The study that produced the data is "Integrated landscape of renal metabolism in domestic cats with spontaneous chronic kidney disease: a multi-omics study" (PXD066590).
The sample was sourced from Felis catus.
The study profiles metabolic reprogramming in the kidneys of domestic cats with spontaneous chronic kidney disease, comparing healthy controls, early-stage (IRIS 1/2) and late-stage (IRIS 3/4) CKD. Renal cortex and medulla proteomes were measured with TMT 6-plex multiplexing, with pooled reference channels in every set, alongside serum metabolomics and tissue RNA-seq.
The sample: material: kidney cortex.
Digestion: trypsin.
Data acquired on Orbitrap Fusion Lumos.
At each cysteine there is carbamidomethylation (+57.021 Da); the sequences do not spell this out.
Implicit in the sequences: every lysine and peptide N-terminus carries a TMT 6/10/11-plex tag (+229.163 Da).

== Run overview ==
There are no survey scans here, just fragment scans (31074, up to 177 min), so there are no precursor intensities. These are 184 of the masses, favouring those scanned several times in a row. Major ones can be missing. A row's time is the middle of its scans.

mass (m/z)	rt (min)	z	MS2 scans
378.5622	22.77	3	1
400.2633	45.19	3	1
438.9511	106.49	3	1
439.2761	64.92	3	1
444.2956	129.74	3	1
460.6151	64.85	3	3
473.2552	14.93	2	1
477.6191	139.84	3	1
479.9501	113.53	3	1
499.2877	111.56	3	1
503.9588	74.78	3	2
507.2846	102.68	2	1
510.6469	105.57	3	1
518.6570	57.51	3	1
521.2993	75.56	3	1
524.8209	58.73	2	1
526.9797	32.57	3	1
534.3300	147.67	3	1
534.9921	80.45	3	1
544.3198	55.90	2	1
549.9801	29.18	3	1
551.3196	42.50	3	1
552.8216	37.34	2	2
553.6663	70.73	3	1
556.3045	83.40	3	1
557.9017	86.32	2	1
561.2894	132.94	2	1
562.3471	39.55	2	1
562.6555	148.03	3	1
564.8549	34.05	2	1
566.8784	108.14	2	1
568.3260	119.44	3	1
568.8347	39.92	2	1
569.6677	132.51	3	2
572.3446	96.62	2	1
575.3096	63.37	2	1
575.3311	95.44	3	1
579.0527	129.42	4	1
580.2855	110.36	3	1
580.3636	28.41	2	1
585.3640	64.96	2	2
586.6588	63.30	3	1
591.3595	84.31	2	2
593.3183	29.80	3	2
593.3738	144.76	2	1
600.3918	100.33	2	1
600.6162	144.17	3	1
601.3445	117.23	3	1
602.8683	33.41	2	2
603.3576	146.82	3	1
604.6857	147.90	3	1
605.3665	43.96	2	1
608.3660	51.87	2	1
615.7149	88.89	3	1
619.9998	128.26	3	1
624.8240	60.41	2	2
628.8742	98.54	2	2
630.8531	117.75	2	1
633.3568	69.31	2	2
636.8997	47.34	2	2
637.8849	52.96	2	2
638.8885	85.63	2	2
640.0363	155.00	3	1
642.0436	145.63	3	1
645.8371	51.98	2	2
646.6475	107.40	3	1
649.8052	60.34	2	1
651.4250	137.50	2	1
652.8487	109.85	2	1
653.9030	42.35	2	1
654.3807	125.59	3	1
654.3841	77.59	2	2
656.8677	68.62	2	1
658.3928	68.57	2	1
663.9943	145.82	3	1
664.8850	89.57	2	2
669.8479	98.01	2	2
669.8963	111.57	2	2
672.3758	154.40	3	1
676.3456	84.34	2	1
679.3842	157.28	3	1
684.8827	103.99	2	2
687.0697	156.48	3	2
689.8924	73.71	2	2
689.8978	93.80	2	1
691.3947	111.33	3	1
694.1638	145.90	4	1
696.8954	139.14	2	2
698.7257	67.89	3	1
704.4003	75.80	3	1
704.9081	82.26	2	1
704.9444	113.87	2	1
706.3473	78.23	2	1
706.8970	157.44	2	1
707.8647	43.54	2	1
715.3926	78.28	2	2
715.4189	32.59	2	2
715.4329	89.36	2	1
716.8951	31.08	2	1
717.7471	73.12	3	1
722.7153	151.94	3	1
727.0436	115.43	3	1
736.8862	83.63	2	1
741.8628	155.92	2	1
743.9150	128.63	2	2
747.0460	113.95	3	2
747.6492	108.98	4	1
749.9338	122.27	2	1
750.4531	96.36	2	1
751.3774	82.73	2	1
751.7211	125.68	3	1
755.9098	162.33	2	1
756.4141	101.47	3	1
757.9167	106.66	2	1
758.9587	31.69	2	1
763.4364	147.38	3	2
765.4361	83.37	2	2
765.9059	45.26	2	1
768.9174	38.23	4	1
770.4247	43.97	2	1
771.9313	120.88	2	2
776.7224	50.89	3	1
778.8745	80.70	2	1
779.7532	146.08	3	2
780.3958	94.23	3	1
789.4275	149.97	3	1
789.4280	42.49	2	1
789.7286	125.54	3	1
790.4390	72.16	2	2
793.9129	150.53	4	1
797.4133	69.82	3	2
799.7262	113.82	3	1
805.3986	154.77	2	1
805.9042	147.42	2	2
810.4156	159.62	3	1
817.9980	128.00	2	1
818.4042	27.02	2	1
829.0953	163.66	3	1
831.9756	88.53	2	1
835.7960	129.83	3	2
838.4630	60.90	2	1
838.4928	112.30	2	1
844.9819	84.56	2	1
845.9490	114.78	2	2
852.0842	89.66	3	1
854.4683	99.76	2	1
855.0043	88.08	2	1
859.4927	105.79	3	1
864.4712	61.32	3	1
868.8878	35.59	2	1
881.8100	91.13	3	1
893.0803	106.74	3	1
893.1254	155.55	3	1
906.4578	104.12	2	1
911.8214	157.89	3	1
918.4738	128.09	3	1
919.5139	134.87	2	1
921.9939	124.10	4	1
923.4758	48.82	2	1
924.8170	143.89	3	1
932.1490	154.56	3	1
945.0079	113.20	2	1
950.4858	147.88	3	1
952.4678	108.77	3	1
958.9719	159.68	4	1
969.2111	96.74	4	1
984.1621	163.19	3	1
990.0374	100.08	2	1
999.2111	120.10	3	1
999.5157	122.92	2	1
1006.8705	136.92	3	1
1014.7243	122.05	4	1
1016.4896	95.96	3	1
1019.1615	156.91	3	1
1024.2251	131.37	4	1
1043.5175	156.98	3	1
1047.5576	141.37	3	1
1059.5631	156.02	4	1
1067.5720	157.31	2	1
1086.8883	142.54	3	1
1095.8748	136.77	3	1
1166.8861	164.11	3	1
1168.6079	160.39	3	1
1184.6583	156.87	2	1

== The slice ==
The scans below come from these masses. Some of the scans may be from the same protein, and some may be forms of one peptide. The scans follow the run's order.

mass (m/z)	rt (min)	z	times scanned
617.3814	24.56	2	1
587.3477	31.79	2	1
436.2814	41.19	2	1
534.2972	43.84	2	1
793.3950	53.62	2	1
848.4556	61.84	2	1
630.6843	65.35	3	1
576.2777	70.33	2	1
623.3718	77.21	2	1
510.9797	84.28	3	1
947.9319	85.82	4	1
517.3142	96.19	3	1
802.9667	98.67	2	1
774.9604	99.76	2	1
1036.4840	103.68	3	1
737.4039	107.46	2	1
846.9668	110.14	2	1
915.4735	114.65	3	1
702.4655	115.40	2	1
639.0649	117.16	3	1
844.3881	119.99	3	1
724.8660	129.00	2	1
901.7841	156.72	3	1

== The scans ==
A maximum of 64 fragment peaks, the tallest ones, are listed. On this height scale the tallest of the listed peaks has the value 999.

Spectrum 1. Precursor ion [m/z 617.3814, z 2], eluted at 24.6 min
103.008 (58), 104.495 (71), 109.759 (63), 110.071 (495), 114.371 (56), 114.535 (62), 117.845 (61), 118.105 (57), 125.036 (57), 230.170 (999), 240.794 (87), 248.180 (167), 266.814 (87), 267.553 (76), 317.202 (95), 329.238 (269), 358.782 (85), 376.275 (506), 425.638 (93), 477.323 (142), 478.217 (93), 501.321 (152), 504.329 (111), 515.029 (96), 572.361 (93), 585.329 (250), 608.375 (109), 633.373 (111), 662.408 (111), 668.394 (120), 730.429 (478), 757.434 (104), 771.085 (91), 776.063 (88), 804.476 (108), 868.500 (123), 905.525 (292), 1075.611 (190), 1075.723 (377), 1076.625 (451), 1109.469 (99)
Interpretation: VTAAGQTK - 0.99
Fragment annotation:
- y1, 376.275
- y2, 477.323
- y4, 662.408
- y6, 804.476
- y7, 905.525
- b1, 329.238
- b3, 501.321
- b4, 572.361
- b6, 757.434
- precursor-18^2, 608.375
- whole tag, 230.170

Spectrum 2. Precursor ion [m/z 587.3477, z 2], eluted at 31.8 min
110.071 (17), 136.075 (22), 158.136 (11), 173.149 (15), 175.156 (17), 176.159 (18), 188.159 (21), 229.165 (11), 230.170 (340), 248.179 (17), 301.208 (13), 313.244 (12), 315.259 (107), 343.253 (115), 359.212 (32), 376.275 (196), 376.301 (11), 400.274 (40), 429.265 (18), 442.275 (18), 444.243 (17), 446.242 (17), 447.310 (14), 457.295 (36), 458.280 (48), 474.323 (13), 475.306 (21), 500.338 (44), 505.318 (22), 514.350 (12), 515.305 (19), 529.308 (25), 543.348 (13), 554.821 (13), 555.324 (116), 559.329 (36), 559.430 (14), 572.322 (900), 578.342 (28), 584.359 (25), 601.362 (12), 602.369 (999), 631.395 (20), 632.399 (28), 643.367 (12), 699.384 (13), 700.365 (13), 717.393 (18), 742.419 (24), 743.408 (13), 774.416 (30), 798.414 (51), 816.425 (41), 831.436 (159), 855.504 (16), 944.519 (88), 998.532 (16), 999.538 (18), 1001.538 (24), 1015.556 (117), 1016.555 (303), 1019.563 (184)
Interpretation: LGGDPEK - 0.99
Fragment annotation:
- y1, 376.275
- y2, 505.318
- y3, 602.369
- y4, 717.393
- y5, 774.416
- y6, 831.436
- b1, 343.253
- b2, 400.274
- b3, 457.295
- b4, 572.322
- b6, 798.414
- y3-18, 584.359
- y4-18, 699.384
- y4-17, 700.365
- a1, 315.259
- precursor-18^2, 578.342
- whole tag, 230.170

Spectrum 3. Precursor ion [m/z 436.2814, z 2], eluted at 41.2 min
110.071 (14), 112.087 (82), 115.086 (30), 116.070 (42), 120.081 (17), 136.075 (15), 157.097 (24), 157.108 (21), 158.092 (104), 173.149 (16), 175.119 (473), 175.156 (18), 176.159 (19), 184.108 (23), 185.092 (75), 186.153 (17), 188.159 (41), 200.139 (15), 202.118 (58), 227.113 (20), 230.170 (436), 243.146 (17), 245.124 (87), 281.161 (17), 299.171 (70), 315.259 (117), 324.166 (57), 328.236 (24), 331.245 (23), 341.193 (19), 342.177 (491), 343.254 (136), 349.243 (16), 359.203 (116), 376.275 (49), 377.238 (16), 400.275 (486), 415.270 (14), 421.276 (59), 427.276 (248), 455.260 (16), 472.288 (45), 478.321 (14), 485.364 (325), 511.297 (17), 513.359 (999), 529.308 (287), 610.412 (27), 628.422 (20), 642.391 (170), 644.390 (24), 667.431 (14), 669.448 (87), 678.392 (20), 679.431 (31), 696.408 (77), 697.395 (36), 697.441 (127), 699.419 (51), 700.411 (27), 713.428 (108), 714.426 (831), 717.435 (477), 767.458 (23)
Interpretation: no confident match

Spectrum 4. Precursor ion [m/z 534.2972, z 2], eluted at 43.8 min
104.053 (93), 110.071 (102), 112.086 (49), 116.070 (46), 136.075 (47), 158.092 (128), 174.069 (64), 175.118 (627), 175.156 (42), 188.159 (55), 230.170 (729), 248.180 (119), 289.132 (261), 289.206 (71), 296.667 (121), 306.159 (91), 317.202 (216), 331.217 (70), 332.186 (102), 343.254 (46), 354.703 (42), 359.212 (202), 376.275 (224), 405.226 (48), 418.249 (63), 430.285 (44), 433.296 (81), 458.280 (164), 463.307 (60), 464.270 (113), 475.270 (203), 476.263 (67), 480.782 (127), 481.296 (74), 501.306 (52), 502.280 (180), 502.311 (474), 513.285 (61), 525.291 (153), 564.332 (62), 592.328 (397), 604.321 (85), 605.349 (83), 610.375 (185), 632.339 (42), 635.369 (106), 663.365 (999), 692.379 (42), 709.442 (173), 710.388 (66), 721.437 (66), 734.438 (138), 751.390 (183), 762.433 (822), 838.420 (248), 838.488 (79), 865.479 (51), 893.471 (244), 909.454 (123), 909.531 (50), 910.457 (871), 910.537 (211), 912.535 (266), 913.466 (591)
Interpretation: SFQAVMR - 0.99
Fragment annotation:
- y1, 175.118
- y2, 306.159
- y3, 405.226
- y4, 476.263
- y5, 604.321
- y6, 751.390
- b1, 317.202
- b2, 464.270
- b3, 592.328
- b4, 663.365
- b5, 762.433
- b6, 893.471
- y1-17, 158.092
- y2-17, 289.132
- a1, 289.206
- a3, 564.332
- a4, 635.369
- a5, 734.438
- a6, 865.479
- precursor-18^2, 525.291
- imm. M, 104.053
- imm. R-17, 112.086
- whole tag, 230.170

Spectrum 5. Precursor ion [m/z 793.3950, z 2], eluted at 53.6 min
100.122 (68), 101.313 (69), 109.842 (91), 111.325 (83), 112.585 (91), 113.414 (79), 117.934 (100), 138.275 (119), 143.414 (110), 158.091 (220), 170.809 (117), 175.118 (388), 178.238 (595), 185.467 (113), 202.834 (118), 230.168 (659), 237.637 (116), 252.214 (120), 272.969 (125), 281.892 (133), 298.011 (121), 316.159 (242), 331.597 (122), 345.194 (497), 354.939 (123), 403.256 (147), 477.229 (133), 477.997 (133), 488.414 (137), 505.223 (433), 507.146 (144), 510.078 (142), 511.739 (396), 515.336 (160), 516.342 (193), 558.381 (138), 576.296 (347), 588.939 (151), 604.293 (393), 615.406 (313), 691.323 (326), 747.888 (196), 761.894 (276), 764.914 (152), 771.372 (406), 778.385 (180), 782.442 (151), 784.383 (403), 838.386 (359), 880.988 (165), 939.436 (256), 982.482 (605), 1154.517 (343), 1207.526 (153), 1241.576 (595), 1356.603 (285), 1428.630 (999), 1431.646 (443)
Interpretation: DCVSFTTNVSAR - 0.99
Fragment annotation:
- y1, 175.118
- y9, 982.482
- y11, 1241.576
- b1, 345.194
- b2, 505.223
- b3, 604.293
- b4, 691.323
- b5, 838.386
- b6, 939.436
- b8, 1154.517
- y1-17, 158.091
- y3-17, 316.159
- a2, 477.229
- a3, 576.296
- precursor-18^2, 784.383
- whole tag, 230.168

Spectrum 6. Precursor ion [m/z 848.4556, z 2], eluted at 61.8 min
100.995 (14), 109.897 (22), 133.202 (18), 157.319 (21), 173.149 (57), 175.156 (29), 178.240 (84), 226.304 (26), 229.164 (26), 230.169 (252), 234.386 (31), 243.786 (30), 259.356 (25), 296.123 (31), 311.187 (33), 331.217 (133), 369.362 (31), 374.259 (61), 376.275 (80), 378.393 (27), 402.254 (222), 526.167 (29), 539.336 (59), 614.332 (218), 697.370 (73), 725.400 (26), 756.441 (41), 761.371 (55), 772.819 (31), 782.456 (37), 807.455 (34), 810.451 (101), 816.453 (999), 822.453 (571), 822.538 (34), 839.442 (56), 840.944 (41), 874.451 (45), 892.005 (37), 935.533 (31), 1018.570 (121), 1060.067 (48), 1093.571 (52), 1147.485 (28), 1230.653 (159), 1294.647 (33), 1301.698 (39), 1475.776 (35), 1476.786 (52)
Interpretation: TAPDM[Oxidation]IPGEYK - 0.99
Fragment annotation:
- y1, 376.275
- y2, 539.336
- y4, 725.400
- y5, 822.453
- y6, 935.533
- y9, 1294.647
- b1, 331.217
- b2, 402.254
- b4, 614.332
- b5, 761.371
- b6, 874.451
- y7-64, 1018.570
- y9-64, 1230.653
- b5-64, 697.370
- b6-64, 810.451
- b9-64, 1093.571
- a2, 374.259
- precursor-64^2, 816.453
- precursor-18^2, 839.442
- whole tag, 230.169

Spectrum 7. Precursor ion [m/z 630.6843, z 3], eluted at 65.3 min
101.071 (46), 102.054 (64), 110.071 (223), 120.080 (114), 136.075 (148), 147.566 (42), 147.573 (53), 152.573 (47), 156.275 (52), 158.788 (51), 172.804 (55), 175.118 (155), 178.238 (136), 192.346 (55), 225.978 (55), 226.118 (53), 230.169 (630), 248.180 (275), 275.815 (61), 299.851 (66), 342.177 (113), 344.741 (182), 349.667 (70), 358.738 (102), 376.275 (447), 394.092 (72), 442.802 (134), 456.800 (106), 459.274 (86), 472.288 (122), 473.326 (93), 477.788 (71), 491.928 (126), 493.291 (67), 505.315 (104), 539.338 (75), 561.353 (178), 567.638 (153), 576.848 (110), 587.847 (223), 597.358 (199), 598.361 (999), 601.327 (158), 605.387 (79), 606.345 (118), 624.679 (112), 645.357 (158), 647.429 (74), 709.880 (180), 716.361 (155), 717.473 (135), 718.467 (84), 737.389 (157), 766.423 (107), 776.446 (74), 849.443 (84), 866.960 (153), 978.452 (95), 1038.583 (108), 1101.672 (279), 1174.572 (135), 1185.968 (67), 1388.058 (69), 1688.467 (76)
Interpretation: KEPVFN[Deamidated]DELPSR - 0.98
Fragment annotation:
- y1, 175.118
- y4, 472.288
- y5, 601.327
- y6, 716.361
- y8, 978.452
- y10, 1174.572
- b2^2, 358.738
- b4^2, 456.800
- b6^2, 587.847
- b7^2, 645.357
- b8^2, 709.880
- b9^2, 766.423
- y3-17, 342.177
- precursor-18^3, 624.679
- imm. E, 102.054
- imm. F, 120.080
- whole tag, 230.169

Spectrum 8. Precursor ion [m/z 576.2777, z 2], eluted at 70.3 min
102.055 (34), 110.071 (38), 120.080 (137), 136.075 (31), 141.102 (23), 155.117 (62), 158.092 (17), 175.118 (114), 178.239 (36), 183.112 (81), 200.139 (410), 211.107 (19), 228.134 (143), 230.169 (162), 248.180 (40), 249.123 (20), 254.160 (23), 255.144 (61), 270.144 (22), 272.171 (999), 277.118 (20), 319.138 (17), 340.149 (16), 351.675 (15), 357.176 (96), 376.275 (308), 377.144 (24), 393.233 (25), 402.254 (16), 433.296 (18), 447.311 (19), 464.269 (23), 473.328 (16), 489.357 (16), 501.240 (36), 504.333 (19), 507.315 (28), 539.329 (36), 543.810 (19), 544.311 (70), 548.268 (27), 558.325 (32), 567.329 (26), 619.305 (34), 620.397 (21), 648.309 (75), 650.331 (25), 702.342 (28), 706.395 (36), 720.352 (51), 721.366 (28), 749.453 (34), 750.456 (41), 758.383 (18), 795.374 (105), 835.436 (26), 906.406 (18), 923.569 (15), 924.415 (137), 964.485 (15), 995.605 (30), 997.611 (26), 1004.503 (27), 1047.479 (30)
Interpretation: none found

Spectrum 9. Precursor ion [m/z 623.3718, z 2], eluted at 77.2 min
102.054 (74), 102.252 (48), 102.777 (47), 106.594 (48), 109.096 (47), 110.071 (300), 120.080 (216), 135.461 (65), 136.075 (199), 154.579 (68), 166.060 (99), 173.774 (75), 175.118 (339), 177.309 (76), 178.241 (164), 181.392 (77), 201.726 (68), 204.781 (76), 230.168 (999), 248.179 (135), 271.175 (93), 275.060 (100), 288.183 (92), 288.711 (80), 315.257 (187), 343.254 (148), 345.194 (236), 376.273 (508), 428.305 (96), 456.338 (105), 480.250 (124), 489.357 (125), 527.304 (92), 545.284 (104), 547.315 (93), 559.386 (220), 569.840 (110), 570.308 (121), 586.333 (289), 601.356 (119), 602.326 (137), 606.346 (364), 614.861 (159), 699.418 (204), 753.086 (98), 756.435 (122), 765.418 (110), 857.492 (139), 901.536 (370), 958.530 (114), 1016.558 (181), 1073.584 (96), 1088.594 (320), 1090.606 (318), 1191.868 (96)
Interpretation: DLQLGTTLR - 0.99
Fragment annotation:
- y1, 175.118
- y5, 547.315
- y8, 901.536
- b1, 345.194
- b3, 586.333
- b4, 699.418
- b5, 756.435
- b6, 857.492
- b7, 958.530
- y2-17, 271.175
- precursor-17^2, 614.861
- whole tag, 230.168

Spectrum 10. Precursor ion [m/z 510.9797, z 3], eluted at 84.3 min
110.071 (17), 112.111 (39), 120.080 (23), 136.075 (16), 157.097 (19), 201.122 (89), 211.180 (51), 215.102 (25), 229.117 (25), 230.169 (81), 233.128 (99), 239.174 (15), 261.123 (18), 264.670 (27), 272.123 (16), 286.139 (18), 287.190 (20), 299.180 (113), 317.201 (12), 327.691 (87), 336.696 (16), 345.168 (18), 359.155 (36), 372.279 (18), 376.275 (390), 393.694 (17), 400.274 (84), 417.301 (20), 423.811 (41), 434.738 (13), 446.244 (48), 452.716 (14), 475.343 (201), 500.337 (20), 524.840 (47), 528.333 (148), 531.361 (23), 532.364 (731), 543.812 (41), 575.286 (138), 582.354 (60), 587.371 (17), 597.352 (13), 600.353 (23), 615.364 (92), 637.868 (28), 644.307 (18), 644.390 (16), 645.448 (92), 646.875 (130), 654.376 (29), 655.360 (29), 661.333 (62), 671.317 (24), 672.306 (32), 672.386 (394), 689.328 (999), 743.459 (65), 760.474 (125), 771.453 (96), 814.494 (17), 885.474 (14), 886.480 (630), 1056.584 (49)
Interpretation: GLQSGVDIGVK - 0.99
Fragment annotation:
- y1, 376.275
- y2, 475.343
- y3, 532.364
- y4, 645.448
- y5, 760.474
- b1, 287.190
- b2, 400.274
- b3, 528.333
- b4, 615.364
- b5, 672.386
- b6, 771.453
- b7, 886.480
- b9, 1056.584
- b4-18, 597.352
- b5-18, 654.376
- b5-17, 655.360
- a2, 372.279
- a3, 500.337
- a4, 587.371
- a5, 644.390
- a6, 743.459
- internal GV, 157.097
- internal DI-28, 201.122
- internal VD, 215.102
- internal DI, 229.117
- internal GVD, 272.123
- internal DIG, 286.139
- internal SGVD, 359.155
- whole tag, 230.169

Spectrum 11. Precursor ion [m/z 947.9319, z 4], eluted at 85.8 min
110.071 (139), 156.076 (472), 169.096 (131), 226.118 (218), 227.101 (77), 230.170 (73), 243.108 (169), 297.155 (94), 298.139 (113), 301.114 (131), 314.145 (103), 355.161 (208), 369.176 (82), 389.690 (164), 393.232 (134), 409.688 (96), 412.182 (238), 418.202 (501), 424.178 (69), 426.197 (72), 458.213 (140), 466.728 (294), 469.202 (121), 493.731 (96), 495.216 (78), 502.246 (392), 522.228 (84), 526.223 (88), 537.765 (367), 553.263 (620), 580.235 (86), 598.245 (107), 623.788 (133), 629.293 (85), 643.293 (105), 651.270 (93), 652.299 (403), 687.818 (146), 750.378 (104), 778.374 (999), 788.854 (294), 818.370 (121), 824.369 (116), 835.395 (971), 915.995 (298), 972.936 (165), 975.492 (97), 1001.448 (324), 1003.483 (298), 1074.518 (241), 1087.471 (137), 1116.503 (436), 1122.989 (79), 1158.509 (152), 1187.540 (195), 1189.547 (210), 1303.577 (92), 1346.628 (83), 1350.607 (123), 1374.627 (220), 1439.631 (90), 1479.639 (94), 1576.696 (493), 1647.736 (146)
Interpretation: YCPQGPAADGGAVAAGDGPAEAPEYAPYRQEEASH - 0.99
Fragment annotation:
- y1, 156.076
- y2, 243.108
- y3, 314.145
- y9, 1116.503
- y10, 1187.540
- y11, 1350.607
- y12, 1479.639
- y13, 1576.696
- y13^2, 788.854
- y14, 1647.736
- y14^2, 824.369
- y17^2, 972.936
- y18^2, 1001.448
- y20^2, 1087.471
- y21^2, 1122.989
- y22^2, 1158.509
- b1, 393.232
- b2, 553.263
- b4, 778.374
- b5, 835.395
- b7, 1003.483
- b8, 1074.518
- b9, 1189.547
- b12, 1374.627
- b5-17, 818.370
- a4, 750.378
- a7, 975.492
- a12, 1346.628
- internal PA, 169.096
- internal PQ, 226.118
- internal PE, 227.101
- internal GPAA, 297.155
- internal PAE, 298.139
- internal ADGG, 301.114
- internal PAAD, 355.161
- internal PAEA, 369.176
- internal PAADG, 412.182
- internal PAADGG, 469.202
- imm. H, 110.071
- whole tag, 230.170

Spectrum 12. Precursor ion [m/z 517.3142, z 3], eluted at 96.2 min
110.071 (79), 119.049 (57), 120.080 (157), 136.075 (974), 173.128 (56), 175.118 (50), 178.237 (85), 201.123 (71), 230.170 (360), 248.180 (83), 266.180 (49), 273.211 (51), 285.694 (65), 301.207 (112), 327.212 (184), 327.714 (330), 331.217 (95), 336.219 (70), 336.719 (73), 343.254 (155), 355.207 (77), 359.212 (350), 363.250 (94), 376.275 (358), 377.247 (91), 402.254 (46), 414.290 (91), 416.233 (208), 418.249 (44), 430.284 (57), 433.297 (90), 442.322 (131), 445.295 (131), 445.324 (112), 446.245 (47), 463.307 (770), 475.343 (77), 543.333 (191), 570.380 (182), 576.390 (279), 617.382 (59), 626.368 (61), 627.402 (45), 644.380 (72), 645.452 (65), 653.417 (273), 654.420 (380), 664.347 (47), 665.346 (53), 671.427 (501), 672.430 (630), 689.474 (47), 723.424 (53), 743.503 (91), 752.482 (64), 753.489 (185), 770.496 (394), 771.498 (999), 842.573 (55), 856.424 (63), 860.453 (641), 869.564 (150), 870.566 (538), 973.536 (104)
Interpretation: AIETTDIISK as its M+1 isotope - 0.99
Fragment annotation:
- y1, 376.275
- y2, 463.307
- y3, 576.390
- y4, 689.474
- b1, 301.207
- b2, 414.290
- b3, 543.333
- b4, 644.380
- b6, 860.453
- b7, 973.536
- y2-18, 445.295
- b4-18, 626.368
- a1, 273.211
- whole tag, 230.170

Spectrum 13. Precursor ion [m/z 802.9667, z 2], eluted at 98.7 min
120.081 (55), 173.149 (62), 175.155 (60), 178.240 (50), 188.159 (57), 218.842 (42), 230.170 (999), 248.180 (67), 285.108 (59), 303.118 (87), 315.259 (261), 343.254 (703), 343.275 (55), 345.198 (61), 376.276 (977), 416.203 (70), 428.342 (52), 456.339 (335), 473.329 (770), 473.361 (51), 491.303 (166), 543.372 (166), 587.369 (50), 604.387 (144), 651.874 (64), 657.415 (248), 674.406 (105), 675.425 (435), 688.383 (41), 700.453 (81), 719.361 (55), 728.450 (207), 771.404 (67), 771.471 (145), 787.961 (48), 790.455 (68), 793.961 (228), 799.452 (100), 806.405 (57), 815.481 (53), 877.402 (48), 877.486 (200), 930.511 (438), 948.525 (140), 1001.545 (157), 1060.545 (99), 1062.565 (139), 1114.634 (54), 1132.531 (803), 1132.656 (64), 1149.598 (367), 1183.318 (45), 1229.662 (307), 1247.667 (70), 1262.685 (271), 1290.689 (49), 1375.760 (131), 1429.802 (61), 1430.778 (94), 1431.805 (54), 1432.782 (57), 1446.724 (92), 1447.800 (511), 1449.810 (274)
Interpretation: LISNASDALDK - 0.99
Fragment annotation:
- y1, 376.276
- y2, 491.303
- y3, 604.387
- y4, 675.425
- y5, 790.455
- y6, 877.486
- y7, 948.525
- y8, 1062.565
- y9, 1149.598
- y10, 1262.685
- b1, 343.254
- b2, 456.339
- b3, 543.372
- b4, 657.415
- b5, 728.450
- b6, 815.481
- b7, 930.511
- b8, 1001.545
- b9, 1114.634
- b10, 1229.662
- a1, 315.259
- a2, 428.342
- a5, 700.453
- precursor-18^2, 793.961
- whole tag, 230.170

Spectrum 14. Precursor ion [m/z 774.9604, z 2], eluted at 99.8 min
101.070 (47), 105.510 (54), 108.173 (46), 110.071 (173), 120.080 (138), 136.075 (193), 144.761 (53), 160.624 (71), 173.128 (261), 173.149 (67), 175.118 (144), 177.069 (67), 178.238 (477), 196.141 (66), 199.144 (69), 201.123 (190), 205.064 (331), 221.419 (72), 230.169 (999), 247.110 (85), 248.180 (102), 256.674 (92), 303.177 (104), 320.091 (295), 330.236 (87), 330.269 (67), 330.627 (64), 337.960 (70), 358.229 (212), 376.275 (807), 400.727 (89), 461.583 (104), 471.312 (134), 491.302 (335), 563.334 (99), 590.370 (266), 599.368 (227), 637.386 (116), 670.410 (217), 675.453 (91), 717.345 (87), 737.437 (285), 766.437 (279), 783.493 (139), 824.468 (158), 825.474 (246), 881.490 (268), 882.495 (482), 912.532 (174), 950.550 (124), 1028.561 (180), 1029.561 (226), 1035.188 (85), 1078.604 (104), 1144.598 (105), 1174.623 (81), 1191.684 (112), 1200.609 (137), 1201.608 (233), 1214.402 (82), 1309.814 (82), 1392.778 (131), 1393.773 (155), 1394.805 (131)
Interpretation: QLQAIEFNK - 0.99
Fragment annotation:
- y1, 376.275
- y3, 637.386
- y4, 766.437
- y6, 950.550
- y7, 1078.604
- y8, 1191.684
- b1, 358.229
- b2, 471.312
- b3, 599.368
- b4, 670.410
- b5, 783.493
- b6, 912.532
- a1, 330.236
- imm. Q, 101.070
- imm. F, 120.080
- whole tag, 230.169

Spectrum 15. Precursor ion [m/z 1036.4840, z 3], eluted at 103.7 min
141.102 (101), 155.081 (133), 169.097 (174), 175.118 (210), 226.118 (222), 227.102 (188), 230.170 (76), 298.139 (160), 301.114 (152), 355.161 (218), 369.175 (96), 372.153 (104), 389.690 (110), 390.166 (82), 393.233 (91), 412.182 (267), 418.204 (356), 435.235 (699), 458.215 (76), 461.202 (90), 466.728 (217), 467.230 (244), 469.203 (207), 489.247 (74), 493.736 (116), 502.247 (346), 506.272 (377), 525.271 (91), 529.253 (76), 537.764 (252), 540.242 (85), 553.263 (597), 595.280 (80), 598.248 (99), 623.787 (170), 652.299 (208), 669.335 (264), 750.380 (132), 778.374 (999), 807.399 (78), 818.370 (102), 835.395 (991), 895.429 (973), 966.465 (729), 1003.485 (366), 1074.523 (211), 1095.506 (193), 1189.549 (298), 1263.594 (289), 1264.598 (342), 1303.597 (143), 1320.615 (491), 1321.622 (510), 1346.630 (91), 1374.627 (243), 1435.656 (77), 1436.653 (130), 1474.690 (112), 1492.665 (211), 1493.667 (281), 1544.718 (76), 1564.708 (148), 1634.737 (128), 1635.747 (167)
Relative to scan 11, the neutral mass is about 681.27 Da lighter. Recurring here: scan 11's b1, b2, b4, b5, b7, b8, b9 and b12. Shifted by that mass: that scan's y9 to 435.235 (y3 here), y10 to 506.272 (y4 here), y11 to 669.335 (y5 here), y13 to 895.429 (y7 here), y14 to 966.465 (y8 here).
Interpretation: YCPQGPAADGGAVAAGDGPAEAPEYAPYR - 0.99
Fragment annotation:
- y1, 175.118
- y3, 435.235
- y4, 506.272
- y5, 669.335
- y7, 895.429
- y8, 966.465
- y9, 1095.506
- y11, 1263.594
- y12, 1320.615
- y13, 1435.656
- y14, 1492.665
- y16, 1634.737
- b1, 393.233
- b2, 553.263
- b4, 778.374
- b5, 835.395
- b7, 1003.485
- b8, 1074.523
- b9, 1189.549
- b11, 1303.597
- b12, 1374.627
- y3-17, 418.204
- y4-17, 489.247
- y11-17^2, 623.787
- b5-17, 818.370
- a2, 525.271
- a4, 750.380
- a5, 807.399
- a12, 1346.630
- internal PA-28, 141.102
- internal GP, 155.081
- internal PA, 169.097
- internal PQ, 226.118
- internal PE, 227.102
- internal PAE, 298.139
- internal ADGG, 301.114
- internal PAAD, 355.161
- internal PAEA, 369.175
- internal PEY-18, 372.153
- internal PEY, 390.166
- internal PAADG, 412.182
- internal APEY, 461.202
- internal PAADGG, 469.203
- whole tag, 230.170
- y11 M+1, 1264.598
- y12 M+1, 1321.622
- y13 M+1, 1436.653
- y14 M+1, 1493.667
- y16 M+1, 1635.747

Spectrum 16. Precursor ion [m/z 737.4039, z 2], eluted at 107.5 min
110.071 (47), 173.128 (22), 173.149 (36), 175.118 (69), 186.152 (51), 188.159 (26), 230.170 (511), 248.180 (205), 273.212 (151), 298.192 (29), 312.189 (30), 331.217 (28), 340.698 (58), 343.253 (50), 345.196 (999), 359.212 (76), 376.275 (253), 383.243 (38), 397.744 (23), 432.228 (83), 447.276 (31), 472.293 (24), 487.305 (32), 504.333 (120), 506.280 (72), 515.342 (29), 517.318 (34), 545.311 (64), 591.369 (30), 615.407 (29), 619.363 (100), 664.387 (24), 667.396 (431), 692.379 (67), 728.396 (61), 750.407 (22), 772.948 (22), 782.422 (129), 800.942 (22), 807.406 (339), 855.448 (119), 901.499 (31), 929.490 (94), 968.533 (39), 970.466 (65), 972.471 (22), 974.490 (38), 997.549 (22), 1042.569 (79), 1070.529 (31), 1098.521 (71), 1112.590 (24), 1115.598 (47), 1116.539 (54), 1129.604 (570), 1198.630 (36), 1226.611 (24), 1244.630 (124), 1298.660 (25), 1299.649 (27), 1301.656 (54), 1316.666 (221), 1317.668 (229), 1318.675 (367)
Interpretation: N[Deamidated]SLFDYQK - 0.99
Fragment annotation:
- y1, 376.275
- y2, 504.333
- y3, 667.396
- y4, 782.422
- y5, 929.490
- y6, 1042.569
- y7, 1129.604
- b1, 345.196
- b2, 432.228
- b3, 545.311
- b4, 692.379
- b5, 807.406
- b6, 970.466
- b7, 1098.521
- y2-17, 487.305
- a3, 517.318
- a4, 664.387
- a7, 1070.529
- precursor-18^2, 728.396
- whole tag, 230.170

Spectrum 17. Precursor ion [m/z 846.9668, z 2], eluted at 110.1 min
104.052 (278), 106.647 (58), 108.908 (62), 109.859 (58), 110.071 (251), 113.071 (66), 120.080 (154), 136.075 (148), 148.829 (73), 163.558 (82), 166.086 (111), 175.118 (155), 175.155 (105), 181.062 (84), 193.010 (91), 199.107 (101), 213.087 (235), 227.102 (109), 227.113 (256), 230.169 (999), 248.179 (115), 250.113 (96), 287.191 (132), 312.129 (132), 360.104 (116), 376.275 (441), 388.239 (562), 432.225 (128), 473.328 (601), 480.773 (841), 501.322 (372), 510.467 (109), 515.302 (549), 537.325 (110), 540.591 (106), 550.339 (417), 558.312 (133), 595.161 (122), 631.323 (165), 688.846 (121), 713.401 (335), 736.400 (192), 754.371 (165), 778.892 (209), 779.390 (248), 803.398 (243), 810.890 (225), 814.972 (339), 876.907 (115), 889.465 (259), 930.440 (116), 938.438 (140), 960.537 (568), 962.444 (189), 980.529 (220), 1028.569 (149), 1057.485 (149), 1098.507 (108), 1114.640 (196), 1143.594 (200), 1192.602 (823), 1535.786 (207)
Interpretation: GTIPDMIADSSK - 0.99
Fragment annotation:
- y1, 376.275
- y3, 550.339
- y5, 736.400
- y7, 980.529
- y9, 1192.602
- b1, 287.191
- b2, 388.239
- b3, 501.322
- b5, 713.401
- b8, 1028.569
- b9, 1143.594
- a3, 473.328
- imm. M, 104.052
- whole tag, 230.169

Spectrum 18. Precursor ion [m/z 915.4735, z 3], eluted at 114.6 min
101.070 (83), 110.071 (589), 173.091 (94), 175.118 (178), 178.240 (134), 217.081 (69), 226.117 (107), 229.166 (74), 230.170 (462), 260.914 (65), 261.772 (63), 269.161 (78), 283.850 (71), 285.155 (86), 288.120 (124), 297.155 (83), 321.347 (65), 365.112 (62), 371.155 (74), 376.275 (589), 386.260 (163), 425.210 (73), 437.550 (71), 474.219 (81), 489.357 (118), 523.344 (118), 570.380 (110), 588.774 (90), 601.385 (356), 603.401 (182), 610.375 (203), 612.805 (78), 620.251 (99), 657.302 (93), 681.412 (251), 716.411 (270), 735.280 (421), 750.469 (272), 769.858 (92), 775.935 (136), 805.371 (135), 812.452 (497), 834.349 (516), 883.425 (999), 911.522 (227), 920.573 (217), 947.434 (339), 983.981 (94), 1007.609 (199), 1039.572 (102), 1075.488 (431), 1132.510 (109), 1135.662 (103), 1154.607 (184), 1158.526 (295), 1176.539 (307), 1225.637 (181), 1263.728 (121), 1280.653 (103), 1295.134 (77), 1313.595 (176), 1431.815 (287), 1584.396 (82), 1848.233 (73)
Interpretation: DCDDVLQTHPAGAQSGIFNIK - 0.99
Fragment annotation:
- y1, 376.275
- y2, 489.357
- y3, 603.401
- y4, 750.469
- y6, 920.573
- y7, 1007.609
- y8, 1135.662
- y10, 1263.728
- y12, 1431.815
- y12^2, 716.411
- b3, 620.251
- b4, 735.280
- b5, 834.349
- b6, 947.434
- b7, 1075.488
- b8, 1176.539
- b9, 1313.595
- b9^2, 657.302
- b12^2, 769.858
- b13^2, 805.371
- y13-18^2, 775.935
- b8-18, 1158.526
- internal PAG, 226.117
- internal PAGA, 297.155
- internal PAGAQ, 425.210
- imm. Q, 101.070
- imm. H, 110.071
- whole tag, 230.170

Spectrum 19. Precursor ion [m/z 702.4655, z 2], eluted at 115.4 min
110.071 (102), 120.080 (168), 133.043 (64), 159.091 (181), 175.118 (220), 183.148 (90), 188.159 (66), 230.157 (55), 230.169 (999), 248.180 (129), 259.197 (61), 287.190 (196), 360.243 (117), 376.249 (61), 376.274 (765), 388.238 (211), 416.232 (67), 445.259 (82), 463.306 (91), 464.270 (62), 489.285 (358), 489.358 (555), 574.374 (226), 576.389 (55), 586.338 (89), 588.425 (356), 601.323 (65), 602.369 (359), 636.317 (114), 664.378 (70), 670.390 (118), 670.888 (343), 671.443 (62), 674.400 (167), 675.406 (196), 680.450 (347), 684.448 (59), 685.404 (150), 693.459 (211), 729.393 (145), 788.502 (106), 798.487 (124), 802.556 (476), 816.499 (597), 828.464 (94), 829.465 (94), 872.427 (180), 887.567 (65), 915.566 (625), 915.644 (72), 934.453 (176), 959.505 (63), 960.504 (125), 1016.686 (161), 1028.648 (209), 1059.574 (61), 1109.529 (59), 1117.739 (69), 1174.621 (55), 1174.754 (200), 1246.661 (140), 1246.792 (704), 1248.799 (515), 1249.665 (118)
Interpretation: GTTITLVLK - 0.99
Fragment annotation:
- y1, 376.274
- y2, 489.358
- y3, 588.425
- y5, 802.556
- y6, 915.644
- y7, 1016.686
- y8, 1117.739
- b1, 287.190
- b2, 388.238
- b3, 489.285
- b4, 602.369
- b6, 816.499
- b7, 915.566
- b8, 1028.648
- b5-18, 685.404
- b6-18, 798.487
- a1, 259.197
- a2, 360.243
- a4, 574.374
- a6, 788.502
- a7, 887.567
- precursor-18^2, 693.459
- whole tag, 230.169

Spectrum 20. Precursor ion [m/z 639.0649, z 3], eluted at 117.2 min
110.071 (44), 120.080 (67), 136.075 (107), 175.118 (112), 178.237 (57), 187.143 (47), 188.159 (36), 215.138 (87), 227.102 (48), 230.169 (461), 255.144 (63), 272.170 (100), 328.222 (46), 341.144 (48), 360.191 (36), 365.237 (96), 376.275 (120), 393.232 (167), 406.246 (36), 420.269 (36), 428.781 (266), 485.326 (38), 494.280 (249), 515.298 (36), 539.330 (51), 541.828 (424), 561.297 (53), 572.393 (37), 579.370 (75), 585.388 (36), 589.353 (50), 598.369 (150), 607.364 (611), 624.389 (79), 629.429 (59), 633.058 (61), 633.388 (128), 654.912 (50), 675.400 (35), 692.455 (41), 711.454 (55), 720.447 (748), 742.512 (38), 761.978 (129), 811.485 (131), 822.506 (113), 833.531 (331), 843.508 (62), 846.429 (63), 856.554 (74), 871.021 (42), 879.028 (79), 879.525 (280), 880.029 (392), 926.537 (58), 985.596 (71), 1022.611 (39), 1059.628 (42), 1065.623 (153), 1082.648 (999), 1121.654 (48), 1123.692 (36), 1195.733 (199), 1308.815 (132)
Interpretation: YTIIIPENLKPR - 0.99
Fragment annotation:
- y1, 175.118
- y2, 272.170
- y3, 629.429
- y4, 742.512
- y5, 856.554
- y5^2, 428.781
- y6, 985.596
- y7, 1082.648
- y7^2, 541.828
- y8, 1195.733
- y8^2, 598.369
- y9, 1308.815
- y9^2, 654.912
- y10^2, 711.454
- y11^2, 761.978
- b1, 393.232
- b2, 494.280
- b3, 607.364
- b4, 720.447
- b5, 833.531
- b7, 1059.628
- b10^2, 822.506
- y2-17, 255.144
- y5-17^2, 420.269
- y7-17, 1065.623
- b3-18, 589.353
- a1, 365.237
- a3, 579.370
- a4, 692.455
- precursor-18^3, 633.058
- precursor-17^3, 633.388
- internal TI-28, 187.143
- internal TI, 215.138
- internal PE, 227.102
- internal TII, 328.222
- internal PEN, 341.144
- internal NLK, 585.388
- internal PENLK, 811.485
- imm. Y, 136.075
- whole tag, 230.169

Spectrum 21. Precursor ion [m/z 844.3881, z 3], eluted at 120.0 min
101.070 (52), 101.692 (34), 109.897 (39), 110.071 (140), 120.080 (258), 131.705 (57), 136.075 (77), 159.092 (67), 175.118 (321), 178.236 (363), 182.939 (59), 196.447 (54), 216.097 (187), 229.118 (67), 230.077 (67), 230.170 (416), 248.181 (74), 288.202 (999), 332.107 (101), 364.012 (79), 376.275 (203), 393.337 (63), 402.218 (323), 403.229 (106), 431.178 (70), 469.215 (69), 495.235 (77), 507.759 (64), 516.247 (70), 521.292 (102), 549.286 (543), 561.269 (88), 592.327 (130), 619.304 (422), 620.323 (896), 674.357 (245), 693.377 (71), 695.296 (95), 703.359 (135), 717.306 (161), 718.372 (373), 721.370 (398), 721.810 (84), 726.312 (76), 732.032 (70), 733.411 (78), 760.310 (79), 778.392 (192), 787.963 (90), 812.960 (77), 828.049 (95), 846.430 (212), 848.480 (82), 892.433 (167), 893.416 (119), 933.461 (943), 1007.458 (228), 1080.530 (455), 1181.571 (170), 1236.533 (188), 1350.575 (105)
Interpretation: GDFATGNN[Deamidated]NDNTFSQVSEDLR - 0.85; alternatively GDFATGN[Deamidated]NNDNTFSQVSEDLR - 0.10
The doubt is over which residue is modified.
Fragment annotation, taking the likeliest candidate:
- y1, 175.118
- y2, 288.202
- y3, 403.229
- y5, 619.304
- y6, 718.372
- y7, 846.430
- y8, 933.461
- y9, 1080.530
- y10, 1181.571
- b2, 402.218
- b3, 549.286
- b4, 620.323
- b5, 721.370
- b6, 778.392
- b7, 892.433
- b8, 1007.458
- b10, 1236.533
- b11, 1350.575
- b5-18, 703.359
- a3, 521.292
- a4, 592.327
- a5, 693.377
- internal NT, 216.097
- internal DL, 229.118
- internal NN[Deamidated], 230.077
- internal SED, 332.107
- internal VSED, 431.178
- imm. Q, 101.070
- imm. F, 120.080
- whole tag, 230.170

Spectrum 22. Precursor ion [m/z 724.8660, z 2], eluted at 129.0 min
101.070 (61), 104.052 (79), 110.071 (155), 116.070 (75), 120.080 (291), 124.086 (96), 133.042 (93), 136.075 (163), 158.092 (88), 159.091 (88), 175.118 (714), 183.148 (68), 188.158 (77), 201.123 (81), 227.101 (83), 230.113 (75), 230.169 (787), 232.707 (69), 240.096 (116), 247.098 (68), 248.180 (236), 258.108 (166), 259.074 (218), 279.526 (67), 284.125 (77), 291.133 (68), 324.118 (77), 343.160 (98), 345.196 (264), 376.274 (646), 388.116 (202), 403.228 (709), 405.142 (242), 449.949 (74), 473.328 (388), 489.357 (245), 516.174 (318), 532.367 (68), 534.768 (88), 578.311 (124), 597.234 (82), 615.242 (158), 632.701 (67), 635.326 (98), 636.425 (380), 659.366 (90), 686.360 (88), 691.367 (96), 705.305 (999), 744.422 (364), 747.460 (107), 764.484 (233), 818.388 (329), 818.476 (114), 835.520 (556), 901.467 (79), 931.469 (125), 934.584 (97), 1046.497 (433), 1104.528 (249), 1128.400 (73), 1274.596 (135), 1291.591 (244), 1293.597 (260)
Interpretation: DMNDILDLDR - 0.99
Fragment annotation:
- y1, 175.118
- y3, 403.228
- y6, 744.422
- y9, 1104.528
- b1, 345.196
- b4, 705.305
- b5, 818.388
- b6, 931.469
- b7, 1046.497
- b9, 1274.596
- y1-17, 158.092
- internal NDI, 343.160
- imm. M, 104.052
- whole tag, 230.169

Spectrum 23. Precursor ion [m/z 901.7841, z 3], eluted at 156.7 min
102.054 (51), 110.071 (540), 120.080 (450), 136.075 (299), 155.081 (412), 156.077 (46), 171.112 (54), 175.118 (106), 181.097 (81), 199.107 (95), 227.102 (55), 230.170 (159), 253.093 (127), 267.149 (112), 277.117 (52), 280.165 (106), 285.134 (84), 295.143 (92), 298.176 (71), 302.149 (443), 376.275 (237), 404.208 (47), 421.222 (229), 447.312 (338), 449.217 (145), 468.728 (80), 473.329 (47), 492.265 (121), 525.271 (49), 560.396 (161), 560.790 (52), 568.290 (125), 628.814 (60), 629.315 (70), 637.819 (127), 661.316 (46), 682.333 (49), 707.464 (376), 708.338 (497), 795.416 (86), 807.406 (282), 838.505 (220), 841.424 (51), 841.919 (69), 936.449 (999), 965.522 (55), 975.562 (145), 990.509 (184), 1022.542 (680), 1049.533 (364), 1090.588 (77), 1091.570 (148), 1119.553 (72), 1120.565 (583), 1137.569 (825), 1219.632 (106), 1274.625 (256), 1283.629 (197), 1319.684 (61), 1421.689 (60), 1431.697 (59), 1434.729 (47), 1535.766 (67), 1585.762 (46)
Interpretation: FDTDVELAYFHNGGILNYMVR - 0.99
Fragment annotation:
- y1, 175.118
- y4, 568.290
- y5, 682.333
- y6, 795.416
- y8, 965.522
- y9, 1022.542
- b2, 492.265
- b4, 708.338
- b5, 807.406
- b6, 936.449
- b7, 1049.533
- b8, 1120.565
- b9, 1283.629
- y10-17, 1119.553
- y11-17^2, 628.814
- internal GI, 171.112
- internal FH, 285.134
- imm. E, 102.054
- imm. H, 110.071
- imm. F, 120.080
- imm. Y, 136.075
- whole tag, 230.170
- y11-17^2 M+1, 629.315

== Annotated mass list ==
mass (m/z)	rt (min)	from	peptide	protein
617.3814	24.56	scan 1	VTAAGQTK	DYSF
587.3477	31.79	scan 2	LGGDPEK	ACO1
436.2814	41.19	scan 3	unknown	-
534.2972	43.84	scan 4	SFQAVMR	ACO1
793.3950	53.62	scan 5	DCVSFTTNVSAR	ANK3
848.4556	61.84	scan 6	TAPDM[Oxidation]IPGEYK	FGA
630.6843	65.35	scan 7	KEPVFN[Deamidated]DELPSR	Flavin-containing monooxygenase (A0ABI7WA93)
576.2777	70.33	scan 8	unknown	-
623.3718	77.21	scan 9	DLQLGTTLR	USP8
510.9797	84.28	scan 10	GLQSGVDIGVK	CNN2
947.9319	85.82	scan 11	YCPQGPAADGGAVAAGDGPAEAPEYAPYRQEEASH	CNN2
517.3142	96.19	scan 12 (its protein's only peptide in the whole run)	AIETTDIISK as its M+1 isotope	PGAM5 (rests on one peptide)
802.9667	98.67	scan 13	LISNASDALDK	HSP90B1
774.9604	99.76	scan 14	QLQAIEFNK	SRP72
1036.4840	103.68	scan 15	YCPQGPAADGGAVAAGDGPAEAPEYAPYR	CNN2
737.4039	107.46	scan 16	N[Deamidated]SLFDYQK	FGA
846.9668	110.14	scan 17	GTIPDMIADSSK	NAE1
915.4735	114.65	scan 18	DCDDVLQTHPAGAQSGIFNIK	FGA
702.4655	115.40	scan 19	GTTITLVLK	HSP90B1
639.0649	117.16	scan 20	YTIIIPENLKPR	ACO1
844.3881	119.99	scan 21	GDFATGNN[Deamidated]NDNTFSQVSEDLR (site uncertain)	FGA
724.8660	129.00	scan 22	DMNDILDLDR	NADP-dependent oxidoreductase domain-containing protein (A0ABI7XRY6)
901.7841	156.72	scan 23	FDTDVELAYFHNGGILNYMVR	ACO1

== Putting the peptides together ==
- Scans 2, 4, 20 and 23: 4 peptides of Iron-responsive element-binding protein 1 (ACO1, A0ABI7X6T6). These scans cover residues 107-113, 868-879 and 891-918 of its 922 residues.
- Scans 6, 16, 18 and 21: 4 peptides of Fibrinogen alpha chain (FGA, A0ABI7Z0H7). These scans cover residues 90-97, 115-135, 228-238 and 662-682 of its 901 residues.
- Scans 10, 11 and 15: 3 peptides of Calponin (CNN2, A0ABI8A900). These scans cover residues 135-145 and 273-307 of its 307 residues.
- Scans 13 and 19: 2 peptides of Histidine kinase/HSP90-like ATPase domain-containing protein (HSP90B1, A0ABI7Y6V5). These scans cover residues 20-30 and 160-168 of its 720 residues.